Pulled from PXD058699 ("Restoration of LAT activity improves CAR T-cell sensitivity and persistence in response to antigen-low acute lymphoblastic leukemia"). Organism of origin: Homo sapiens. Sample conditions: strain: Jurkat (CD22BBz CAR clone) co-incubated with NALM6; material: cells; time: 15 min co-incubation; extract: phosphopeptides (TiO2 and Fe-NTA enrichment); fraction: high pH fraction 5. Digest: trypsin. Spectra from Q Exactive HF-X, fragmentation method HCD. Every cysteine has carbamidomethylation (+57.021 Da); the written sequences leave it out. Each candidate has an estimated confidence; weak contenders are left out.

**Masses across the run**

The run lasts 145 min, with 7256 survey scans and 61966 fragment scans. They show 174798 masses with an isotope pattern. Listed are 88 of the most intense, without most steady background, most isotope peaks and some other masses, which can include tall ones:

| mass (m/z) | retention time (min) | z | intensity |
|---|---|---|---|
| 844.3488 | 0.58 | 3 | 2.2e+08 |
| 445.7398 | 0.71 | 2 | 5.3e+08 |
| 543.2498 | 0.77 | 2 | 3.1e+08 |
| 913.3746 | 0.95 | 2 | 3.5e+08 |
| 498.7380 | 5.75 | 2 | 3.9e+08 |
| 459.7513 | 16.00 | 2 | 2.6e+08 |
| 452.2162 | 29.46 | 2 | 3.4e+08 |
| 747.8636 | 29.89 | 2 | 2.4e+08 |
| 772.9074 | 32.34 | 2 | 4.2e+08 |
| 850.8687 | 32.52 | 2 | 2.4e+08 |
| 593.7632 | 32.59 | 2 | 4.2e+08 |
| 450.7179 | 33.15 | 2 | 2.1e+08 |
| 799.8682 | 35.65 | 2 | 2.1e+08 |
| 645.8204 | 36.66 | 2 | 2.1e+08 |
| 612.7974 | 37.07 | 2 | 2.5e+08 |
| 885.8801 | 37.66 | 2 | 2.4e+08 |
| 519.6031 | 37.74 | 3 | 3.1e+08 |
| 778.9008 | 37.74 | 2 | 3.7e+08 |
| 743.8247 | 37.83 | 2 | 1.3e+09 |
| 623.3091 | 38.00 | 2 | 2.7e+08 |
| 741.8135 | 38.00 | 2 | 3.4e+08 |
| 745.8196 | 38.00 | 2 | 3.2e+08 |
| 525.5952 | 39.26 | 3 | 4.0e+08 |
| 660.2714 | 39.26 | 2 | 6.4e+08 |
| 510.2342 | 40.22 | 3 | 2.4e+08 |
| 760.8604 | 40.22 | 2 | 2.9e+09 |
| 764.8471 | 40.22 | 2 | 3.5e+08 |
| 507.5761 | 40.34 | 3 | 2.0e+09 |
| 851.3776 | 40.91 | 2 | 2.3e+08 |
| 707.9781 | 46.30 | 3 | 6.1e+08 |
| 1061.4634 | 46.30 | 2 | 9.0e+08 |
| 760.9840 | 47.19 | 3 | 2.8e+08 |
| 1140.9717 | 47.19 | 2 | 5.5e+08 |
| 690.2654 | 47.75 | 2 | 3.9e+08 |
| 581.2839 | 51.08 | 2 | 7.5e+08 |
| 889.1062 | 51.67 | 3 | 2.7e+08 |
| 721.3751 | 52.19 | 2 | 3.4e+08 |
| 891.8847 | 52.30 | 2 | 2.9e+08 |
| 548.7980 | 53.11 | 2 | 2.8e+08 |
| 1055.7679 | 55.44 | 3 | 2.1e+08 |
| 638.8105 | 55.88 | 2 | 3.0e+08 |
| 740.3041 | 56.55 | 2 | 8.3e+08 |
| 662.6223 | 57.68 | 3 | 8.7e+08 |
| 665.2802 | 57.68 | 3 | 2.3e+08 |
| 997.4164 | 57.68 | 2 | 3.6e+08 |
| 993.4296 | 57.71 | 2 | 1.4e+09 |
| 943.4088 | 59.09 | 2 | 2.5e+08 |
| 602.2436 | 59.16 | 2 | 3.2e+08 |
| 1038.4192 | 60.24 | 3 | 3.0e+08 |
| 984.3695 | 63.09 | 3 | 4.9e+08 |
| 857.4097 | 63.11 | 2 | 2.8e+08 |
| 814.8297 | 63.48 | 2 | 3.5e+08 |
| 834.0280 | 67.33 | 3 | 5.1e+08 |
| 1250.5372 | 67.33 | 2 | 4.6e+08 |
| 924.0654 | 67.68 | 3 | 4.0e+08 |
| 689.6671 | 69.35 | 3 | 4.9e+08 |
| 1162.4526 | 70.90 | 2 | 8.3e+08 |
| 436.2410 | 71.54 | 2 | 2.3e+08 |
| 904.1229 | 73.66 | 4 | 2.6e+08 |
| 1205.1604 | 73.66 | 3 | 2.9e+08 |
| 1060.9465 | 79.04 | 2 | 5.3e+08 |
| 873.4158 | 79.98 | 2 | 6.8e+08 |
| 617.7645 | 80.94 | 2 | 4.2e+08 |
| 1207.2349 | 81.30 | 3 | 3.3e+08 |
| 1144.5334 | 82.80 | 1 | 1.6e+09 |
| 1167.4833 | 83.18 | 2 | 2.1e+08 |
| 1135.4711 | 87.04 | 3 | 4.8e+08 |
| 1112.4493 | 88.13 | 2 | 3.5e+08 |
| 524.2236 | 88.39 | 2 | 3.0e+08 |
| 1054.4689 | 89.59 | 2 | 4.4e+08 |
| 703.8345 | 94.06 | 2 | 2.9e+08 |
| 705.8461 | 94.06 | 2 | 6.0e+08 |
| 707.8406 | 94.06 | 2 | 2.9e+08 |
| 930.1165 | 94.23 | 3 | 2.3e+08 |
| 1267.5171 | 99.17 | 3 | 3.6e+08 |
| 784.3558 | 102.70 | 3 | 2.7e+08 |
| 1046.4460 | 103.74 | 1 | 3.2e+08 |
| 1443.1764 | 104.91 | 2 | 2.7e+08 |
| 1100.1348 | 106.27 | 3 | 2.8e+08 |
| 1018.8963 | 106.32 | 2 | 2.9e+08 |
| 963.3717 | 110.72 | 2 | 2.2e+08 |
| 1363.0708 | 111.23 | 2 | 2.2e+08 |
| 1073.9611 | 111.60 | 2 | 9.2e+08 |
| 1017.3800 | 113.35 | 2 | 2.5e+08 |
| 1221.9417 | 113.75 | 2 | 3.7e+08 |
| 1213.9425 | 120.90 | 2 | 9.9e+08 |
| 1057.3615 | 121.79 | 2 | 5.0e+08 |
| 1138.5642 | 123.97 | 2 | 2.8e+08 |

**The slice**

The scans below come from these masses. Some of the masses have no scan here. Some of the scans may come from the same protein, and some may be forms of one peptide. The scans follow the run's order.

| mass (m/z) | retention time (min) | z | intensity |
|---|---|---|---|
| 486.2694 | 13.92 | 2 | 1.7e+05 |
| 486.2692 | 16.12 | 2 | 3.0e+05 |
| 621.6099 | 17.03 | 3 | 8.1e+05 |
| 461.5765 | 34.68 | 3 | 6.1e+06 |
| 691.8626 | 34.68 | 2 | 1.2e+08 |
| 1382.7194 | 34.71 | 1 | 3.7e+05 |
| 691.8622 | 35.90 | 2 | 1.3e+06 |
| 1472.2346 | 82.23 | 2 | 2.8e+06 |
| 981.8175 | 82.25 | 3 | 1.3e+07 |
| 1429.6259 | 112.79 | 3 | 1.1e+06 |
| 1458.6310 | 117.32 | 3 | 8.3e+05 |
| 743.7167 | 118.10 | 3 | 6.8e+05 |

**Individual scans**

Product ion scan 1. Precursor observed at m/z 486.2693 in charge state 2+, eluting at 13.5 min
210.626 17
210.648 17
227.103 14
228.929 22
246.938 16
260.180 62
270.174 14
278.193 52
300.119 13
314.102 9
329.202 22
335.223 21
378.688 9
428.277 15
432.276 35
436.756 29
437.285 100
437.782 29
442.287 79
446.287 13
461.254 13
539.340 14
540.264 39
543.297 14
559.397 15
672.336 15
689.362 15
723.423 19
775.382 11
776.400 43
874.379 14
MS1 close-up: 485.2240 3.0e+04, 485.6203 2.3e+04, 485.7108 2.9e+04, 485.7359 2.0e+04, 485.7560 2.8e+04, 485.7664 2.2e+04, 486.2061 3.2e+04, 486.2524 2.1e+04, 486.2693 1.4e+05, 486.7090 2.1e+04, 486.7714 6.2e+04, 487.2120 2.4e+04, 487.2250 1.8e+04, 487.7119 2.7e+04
Top hit: R[+6.0201]PS[+79.9663]LPPSK[+4.0251], probability 99%
From: Zinc finger CCCH domain-containing protein 14 (ZC3H14, Q6PJT7)
Explained peaks: b2 = 260.180; b5-H3PO4 2+ = 270.174; b3-H3PO4 = 329.202; y3 = 335.223; y4 = 432.276; precursor-H3PO4 2+ = 437.285; b4-H3PO4 = 442.287; b5-H3PO4 = 539.340; b4 = 540.264; b7-H3PO4 = 723.423

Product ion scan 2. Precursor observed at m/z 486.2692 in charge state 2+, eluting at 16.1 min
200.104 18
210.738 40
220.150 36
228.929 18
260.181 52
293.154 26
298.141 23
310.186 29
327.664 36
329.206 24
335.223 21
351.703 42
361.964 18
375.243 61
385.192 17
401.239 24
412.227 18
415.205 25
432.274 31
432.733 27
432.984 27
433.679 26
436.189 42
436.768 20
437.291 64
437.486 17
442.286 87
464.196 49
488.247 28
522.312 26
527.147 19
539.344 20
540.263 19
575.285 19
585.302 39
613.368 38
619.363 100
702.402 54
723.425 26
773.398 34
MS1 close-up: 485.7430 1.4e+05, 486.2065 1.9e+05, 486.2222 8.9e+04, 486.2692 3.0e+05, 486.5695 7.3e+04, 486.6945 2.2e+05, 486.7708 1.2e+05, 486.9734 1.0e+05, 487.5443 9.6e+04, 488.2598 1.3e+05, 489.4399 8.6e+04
The same precursor as scan 1, but 3 min later. Recurring here: that scan's b2, b4, y3 and y4.
Top hit: R[+6.0201]PS[+79.9663]LPPSK[+4.0251], probability 99%
From: Zinc finger CCCH domain-containing protein 14 (ZC3H14, Q6PJT7)
Explained peaks: b2 = 260.181; b3-H3PO4 = 329.206; y3 = 335.223; y4 = 432.274; b4-H3PO4 = 442.286; b5-H3PO4 = 539.344; b4 = 540.263; b7-H3PO4 = 723.425

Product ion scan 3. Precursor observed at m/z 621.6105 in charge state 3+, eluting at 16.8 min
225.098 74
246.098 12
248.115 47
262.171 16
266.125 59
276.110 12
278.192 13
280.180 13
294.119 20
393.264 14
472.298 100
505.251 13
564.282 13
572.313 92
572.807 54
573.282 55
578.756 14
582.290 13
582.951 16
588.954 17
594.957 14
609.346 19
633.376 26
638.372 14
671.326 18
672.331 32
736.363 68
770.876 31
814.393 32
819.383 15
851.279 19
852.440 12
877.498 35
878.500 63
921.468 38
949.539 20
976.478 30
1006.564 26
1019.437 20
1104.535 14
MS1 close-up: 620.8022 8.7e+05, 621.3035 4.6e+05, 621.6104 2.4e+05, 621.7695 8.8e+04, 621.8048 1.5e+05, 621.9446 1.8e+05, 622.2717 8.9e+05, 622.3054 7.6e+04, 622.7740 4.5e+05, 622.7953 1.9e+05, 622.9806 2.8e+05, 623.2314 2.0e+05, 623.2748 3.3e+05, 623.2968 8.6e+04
Top hit: HSS[+79.9663]PTEER[+6.0201]DEPAYPR[+6.0201], probability 85%; or other, probability 15%
From: Mitogen-activated protein kinase kinase kinase 4 (MAP3K4, Q9Y6R4)
Explained peaks: b2 = 225.098; y2 = 278.192; b3-H3PO4 = 294.119; y9-NH3 2+ = 564.282; b10-H3PO4 2+ = 578.756; precursor-H3PO4 3+ = 588.954; y5 = 609.346; y12 2+ = 736.363; y13-H3PO4 2+ = 770.876; y14-H3PO4 2+ = 814.393

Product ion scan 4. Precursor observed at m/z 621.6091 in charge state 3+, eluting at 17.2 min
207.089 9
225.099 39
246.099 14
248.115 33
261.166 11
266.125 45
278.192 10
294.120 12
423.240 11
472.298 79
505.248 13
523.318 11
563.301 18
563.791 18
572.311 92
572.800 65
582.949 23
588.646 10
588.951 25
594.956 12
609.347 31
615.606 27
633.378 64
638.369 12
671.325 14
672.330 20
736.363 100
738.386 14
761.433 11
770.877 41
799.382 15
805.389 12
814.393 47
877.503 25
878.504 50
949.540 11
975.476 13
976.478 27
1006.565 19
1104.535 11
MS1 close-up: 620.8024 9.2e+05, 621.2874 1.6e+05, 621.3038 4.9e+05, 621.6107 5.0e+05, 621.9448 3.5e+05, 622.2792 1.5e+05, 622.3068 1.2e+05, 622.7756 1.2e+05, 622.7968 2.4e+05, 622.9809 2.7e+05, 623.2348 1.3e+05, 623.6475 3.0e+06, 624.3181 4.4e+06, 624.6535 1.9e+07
The same precursor as scan 3 and at about the same time. Shared peaks include scan 3's b2, y2, y5 and y12 2+.
Top hit: HSS[+79.9663]PTEER[+6.0201]DEPAYPR[+6.0201], probability 99%
From: Mitogen-activated protein kinase kinase kinase 4 (MAP3K4, Q9Y6R4)
Explained peaks: b2-H2O = 207.089; b2 = 225.099; y2-NH3 = 261.166; y2 = 278.192; b3-H3PO4 = 294.120; y9-H2O 2+ = 563.791; y9 2+ = 572.800; precursor-H3PO4 3+ = 588.951; y5 = 609.347; precursor-H2O 3+ = 615.606; y12 2+ = 736.363; y6 = 738.386; y13-H3PO4 2+ = 770.877; y14-H3PO4 2+ = 814.393

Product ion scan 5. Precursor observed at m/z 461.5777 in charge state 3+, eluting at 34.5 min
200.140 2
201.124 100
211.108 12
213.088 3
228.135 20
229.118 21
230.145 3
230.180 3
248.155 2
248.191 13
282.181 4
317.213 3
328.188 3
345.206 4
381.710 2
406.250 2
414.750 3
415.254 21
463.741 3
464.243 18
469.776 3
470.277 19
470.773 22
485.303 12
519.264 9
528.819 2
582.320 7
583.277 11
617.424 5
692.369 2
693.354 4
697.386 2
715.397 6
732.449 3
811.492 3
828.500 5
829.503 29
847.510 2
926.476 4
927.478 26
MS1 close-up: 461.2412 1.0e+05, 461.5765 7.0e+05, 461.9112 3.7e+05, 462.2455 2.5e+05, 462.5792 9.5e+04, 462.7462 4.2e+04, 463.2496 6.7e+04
Top hit: DLVQPDK[+4.0251]PAS[+79.9663]PK[+4.0251], probability 99%
From: Zinc finger CCCH domain-containing protein 14 (ZC3H14, Q6PJT7)
Explained peaks: int(VQ-CO) = 200.140; a2 = 201.124; b2-H2O = 211.108; int(PD) = 213.088; int(VQ) = 228.135; b2 = 229.118; y2-H2O = 230.180; int(DK[+4.0251]) = 248.155; y2 = 248.191; y3-H3PO4 = 317.213; b3 = 328.188; int(PDK[+4.0251]) = 345.206; y8-H3PO4 2+ = 415.254; y8 2+ = 464.243; y5-H3PO4 = 485.303; y9-H2O 2+ = 519.264; y10-H3PO4 2+ = 528.819; y5 = 583.277; y6-H3PO4 = 617.424; y6-H2O = 697.386; y6 = 715.397; y7-H3PO4 = 732.449; y8-H3PO4 = 829.503; y8 = 927.478

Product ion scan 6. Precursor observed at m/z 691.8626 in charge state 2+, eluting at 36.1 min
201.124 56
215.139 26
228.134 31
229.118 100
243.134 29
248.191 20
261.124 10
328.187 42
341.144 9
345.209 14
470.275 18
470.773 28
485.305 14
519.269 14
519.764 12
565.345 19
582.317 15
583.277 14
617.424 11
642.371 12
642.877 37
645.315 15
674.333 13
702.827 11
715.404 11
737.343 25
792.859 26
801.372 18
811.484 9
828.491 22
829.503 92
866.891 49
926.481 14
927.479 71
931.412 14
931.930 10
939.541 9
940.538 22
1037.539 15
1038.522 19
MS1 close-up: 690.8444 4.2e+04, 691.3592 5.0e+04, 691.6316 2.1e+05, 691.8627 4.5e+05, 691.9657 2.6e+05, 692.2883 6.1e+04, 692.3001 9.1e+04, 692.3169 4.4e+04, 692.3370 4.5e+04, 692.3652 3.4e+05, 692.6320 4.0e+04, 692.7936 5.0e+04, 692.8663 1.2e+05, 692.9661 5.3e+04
Same neutral mass as scan 5, at another charge, but 2 min later. Shared peaks include that scan's b2, b3, y2, y5, y6 and y8.
Top hit: DLVQPDK[+4.0251]PAS[+79.9663]PK[+4.0251], probability 99%
From: Zinc finger CCCH domain-containing protein 14 (ZC3H14, Q6PJT7)
Explained peaks: a2 = 201.124; int(VQ) = 228.134; b2 = 229.118; y2 = 248.191; b3 = 328.187; int(QPD) = 341.144; int(PDK[+4.0251]) = 345.209; y5-H3PO4 = 485.305; y9-H2O 2+ = 519.269; y9-NH3 2+ = 519.764; y5 = 583.277; y6-H3PO4 = 617.424; precursor-H3PO4 2+ = 642.877; y6 = 715.404; y8-H3PO4 = 829.503; y8 = 927.479

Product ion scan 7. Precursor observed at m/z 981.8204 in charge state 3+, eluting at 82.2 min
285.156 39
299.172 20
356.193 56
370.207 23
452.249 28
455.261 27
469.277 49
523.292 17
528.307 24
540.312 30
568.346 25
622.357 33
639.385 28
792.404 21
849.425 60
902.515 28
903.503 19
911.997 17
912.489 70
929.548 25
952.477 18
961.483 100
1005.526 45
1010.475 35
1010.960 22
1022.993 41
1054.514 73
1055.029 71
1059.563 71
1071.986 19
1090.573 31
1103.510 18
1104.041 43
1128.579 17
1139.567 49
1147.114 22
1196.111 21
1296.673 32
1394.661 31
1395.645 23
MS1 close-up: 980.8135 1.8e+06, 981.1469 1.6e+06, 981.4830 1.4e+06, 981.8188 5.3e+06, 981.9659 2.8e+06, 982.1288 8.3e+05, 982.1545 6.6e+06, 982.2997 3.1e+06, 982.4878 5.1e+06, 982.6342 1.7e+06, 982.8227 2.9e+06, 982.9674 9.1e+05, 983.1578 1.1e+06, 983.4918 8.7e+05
Top hit: VAVNALAVGEPGTAS[+79.9663]K[+4.0251]PAS[+79.9663]PIGGPTQEEK[+4.0251], probability 60%; or VAVNALAVGEPGT[+79.9663]ASK[+4.0251]PAS[+79.9663]PIGGPTQEEK[+4.0251], probability 30%
The doubt is over which residue is modified.
From: E1A-binding protein p400 (EP400, Q96L91)
Explained peaks (best match): int(AVN) = 285.156; int(NAL) = 299.172; int(AVNA) = 356.193; int(NALA) = 370.207; b5 = 455.261; int(PIGGPT) = 523.292; b6 = 568.346; b7-NH3 = 622.357; b7 = 639.385; y7 = 792.404; y8 = 849.425; y19-H3PO4 2+ = 961.483; y19 2+ = 1010.475; y21-H3PO4 2+ = 1054.514; y10 = 1059.563; y21 2+ = 1103.510; y22-H3PO4 2+ = 1104.041; y11-H3PO4 = 1128.579; y23-H3PO4 2+ = 1139.567; y24-H3PO4 2+ = 1196.111; y13-H3PO4 = 1296.673; y13 = 1394.661

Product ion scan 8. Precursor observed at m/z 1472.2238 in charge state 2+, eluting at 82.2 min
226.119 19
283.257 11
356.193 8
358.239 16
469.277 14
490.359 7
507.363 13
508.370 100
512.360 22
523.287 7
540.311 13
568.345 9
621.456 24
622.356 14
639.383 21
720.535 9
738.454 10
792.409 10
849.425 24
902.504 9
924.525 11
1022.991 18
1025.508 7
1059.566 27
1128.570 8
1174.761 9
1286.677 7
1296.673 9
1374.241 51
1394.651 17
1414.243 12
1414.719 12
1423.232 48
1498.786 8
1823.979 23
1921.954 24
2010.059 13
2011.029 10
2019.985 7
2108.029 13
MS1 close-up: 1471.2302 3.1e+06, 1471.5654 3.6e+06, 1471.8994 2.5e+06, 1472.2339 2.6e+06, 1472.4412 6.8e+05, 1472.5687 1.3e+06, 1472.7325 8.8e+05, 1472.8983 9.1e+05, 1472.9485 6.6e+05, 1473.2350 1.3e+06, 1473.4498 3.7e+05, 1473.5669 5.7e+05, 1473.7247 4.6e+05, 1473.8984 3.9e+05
Top hit: VAVNALAVGEPGTAS[+79.9663]K[+4.0251]PAS[+79.9663]PIGGPTQEEK[+4.0251], probability 55%; or VAVNALAVGEPGT[+79.9663]ASK[+4.0251]PAS[+79.9663]PIGGPTQEEK[+4.0251], probability 35%
The doubt is over which residue is modified.
From: E1A-binding protein p400 (EP400, Q96L91)
Explained peaks (best match): int(AVNA) = 356.193; int(PIGGPT) = 523.287; b6 = 568.345; b7-NH3 = 622.356; b7 = 639.383; b8 = 738.454; y7 = 792.409; y8 = 849.425; b10 = 924.525; y10 = 1059.566; y11-H3PO4 = 1128.570; y13-H3PO4 = 1296.673; y13 = 1394.651; precursor-H3PO4 2+ = 1423.232; y19-H3PO4 = 1921.954; y21-H3PO4 = 2108.029

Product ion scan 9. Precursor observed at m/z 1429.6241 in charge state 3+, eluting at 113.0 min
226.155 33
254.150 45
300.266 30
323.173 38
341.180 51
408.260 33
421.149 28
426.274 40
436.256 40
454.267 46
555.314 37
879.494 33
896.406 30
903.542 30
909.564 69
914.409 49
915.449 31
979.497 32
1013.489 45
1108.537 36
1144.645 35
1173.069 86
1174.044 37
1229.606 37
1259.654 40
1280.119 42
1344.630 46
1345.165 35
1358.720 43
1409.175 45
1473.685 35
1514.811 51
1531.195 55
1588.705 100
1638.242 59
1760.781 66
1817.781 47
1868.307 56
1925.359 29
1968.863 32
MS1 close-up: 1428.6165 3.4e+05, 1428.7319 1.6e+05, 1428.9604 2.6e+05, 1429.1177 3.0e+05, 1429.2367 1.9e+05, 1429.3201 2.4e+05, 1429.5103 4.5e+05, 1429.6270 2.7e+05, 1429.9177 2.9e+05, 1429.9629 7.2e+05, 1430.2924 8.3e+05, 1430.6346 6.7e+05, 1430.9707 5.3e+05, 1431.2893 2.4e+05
Top hit: AS[+79.9663]ISLTDDEVDDEEETIEEEEANEGVVDHQTELSNLAK[+4.0251], probability 95%
From: E1A-binding protein p400 (EP400, Q96L91)
Explained peaks: b3-H3PO4 = 254.150; b4-H3PO4 = 341.180; b4-H2O = 421.149; b5-H3PO4 = 454.267; b6-H3PO4 = 555.314; y8 = 879.494; b9-H3PO4 = 914.409; y18 2+ = 979.497; b10-H3PO4 = 1013.489; y20 2+ = 1108.537; y10 = 1144.645; y21 2+ = 1173.069; y22 2+ = 1229.606; y11 = 1259.654; y23 2+ = 1280.119; y24 2+ = 1344.630; y12 = 1358.720; y25 2+ = 1409.175; y26 2+ = 1473.685; y14 = 1514.811; y27 2+ = 1531.195; y28 2+ = 1588.705; y29 2+ = 1638.242; y32 2+ = 1817.781; y33 2+ = 1868.307

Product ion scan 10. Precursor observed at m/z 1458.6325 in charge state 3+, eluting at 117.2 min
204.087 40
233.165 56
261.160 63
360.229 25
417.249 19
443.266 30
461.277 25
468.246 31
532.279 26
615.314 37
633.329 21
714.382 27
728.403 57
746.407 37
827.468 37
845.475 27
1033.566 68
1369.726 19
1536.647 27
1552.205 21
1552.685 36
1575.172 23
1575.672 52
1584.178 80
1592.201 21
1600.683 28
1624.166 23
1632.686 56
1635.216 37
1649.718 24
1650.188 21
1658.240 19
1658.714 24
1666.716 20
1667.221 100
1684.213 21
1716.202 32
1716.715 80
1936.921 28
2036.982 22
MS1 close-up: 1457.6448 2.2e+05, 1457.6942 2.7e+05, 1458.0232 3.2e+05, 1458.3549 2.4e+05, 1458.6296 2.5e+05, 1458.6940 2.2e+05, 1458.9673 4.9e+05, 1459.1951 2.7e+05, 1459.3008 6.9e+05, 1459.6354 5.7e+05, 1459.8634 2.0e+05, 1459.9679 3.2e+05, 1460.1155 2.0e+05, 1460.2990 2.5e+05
Top hit: FIVTLDGVPS[+79.9663]PPGYMS[+79.9663]DQEEDMCFEGM[+15.9949]K[+4.0251]PVNQTAASNK[+4.0251], probability 50%; or FIVTLDGVPSPPGY[+79.9663]MS[+79.9663]DQEEDMCFEGM[+15.9949]K[+4.0251]PVNQTAASNK[+4.0251], probability 5%; or other, probability 45%
The doubt is over which residue is modified.
From: Zinc finger CCCH domain-containing protein 14 (ZC3H14, Q6PJT7), if the peptide is right
Explained peaks (best match): a2 = 233.165; b2 = 261.160; b3 = 360.229; b4-H2O = 443.266; b4 = 461.277; b7-H2O = 728.403; b7 = 746.407; b8-H2O = 827.468; b8 = 845.475; y10 = 1033.566; y13 = 1369.726; y28-H3PO4 2+ = 1584.178; y28-H2O 2+ = 1624.166; y30-H3PO4 2+ = 1716.202; y30-H3PO4 2+ isotope = 1716.715; y17 = 1936.921

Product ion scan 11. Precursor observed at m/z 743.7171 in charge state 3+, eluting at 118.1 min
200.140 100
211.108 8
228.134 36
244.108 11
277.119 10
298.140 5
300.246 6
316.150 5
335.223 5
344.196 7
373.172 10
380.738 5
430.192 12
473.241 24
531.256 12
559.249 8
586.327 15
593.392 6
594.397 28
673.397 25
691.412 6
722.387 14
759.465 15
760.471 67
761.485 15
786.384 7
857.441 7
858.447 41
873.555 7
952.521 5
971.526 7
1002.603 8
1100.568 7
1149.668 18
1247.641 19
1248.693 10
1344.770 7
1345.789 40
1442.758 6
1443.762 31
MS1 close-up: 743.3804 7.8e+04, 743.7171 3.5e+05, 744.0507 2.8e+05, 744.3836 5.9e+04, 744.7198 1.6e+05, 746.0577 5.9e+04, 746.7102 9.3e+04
Top hit: NLSDIGWPVFEIPS[+79.9663]PR[+6.0201]PSK[+4.0251], probability 99%
From: Mitogen-activated protein kinase kinase kinase 4 (MAP3K4, Q9Y6R4)
Explained peaks: a2 = 200.140; b2-NH3 = 211.108; b2 = 228.134; int(GW) = 244.108; int(FE) = 277.119; b3-NH3 = 298.140; int(LSD) = 316.150; y3 = 335.223; int(PVF) = 344.196; int(SDIG) = 373.172; y7-H3PO4 2+ = 380.738; b4 = 430.192; int(PVFE) = 473.241; int(PVFEI) = 586.327; y5 = 594.397; y12-H3PO4 2+ = 673.397; y12 2+ = 722.387; y7-H3PO4 = 760.471; b7 = 786.384; y7 = 858.447; y8-H3PO4 = 873.555; y17-H3PO4 2+ = 952.521; y8 = 971.526; y9-H3PO4 = 1002.603; y9 = 1100.568; y10-H3PO4 = 1149.668; y10 = 1247.641; y12-H3PO4 = 1345.789; y12 = 1443.762

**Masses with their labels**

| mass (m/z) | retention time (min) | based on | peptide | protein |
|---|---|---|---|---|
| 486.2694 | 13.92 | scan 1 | R[+6.0201]PS[+79.9663]LPPSK[+4.0251] | ZC3H14 |
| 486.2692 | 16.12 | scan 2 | R[+6.0201]PS[+79.9663]LPPSK[+4.0251] | ZC3H14 |
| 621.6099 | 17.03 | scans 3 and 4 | HSS[+79.9663]PTEER[+6.0201]DEPAYPR[+6.0201] | MAP3K4 |
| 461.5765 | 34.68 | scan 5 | DLVQPDK[+4.0251]PAS[+79.9663]PK[+4.0251] | ZC3H14 |
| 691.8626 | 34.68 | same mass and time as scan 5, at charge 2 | DLVQPDK[+4.0251]PAS[+79.9663]PK[+4.0251] | ZC3H14 |
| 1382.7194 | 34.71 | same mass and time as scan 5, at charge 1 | DLVQPDK[+4.0251]PAS[+79.9663]PK[+4.0251] | ZC3H14 |
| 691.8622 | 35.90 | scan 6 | DLVQPDK[+4.0251]PAS[+79.9663]PK[+4.0251] | ZC3H14 |
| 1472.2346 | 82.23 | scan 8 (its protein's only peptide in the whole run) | VAVNALAVGEPGTAS[+79.9663]K[+4.0251]PAS[+79.9663]PIGGPTQEEK[+4.0251] (site uncertain) | EP400 (rests on one peptide) |
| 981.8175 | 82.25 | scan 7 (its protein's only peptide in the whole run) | VAVNALAVGEPGTAS[+79.9663]K[+4.0251]PAS[+79.9663]PIGGPTQEEK[+4.0251] (site uncertain) | EP400 (rests on one peptide) |
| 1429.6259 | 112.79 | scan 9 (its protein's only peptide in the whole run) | AS[+79.9663]ISLTDDEVDDEEETIEEEEANEGVVDHQTELSNLAK[+4.0251] | EP400 (rests on one peptide) |
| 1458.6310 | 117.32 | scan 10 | FIVTLDGVPS[+79.9663]PPGYMS[+79.9663]DQEEDMCFEGM[+15.9949]K[+4.0251]PVNQTAASNK[+4.0251] (only a guess) | ZC3H14, if the peptide is right |
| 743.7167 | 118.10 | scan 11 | NLSDIGWPVFEIPS[+79.9663]PR[+6.0201]PSK[+4.0251] | MAP3K4 |

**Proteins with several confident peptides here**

- Scans 1, 2, 5 and 6: 2 peptides of Zinc finger CCCH domain-containing protein 14 (ZC3H14, Q6PJT7). These scans cover residues 341-348 and 506-517 of its 736 residues. Scan 10 may belong here too.
- Scans 3, 4 and 11: 2 peptides of Mitogen-activated protein kinase kinase kinase 4 (MAP3K4, Q9Y6R4). These scans cover residues 418-436 and 1250-1264 of its 1608 residues.
- Scans 7, 8 and 9: 2 peptides of E1A-binding protein p400 (EP400, Q96L91). These scans cover residues 940-977 and 1714-1742 of its 3159 residues.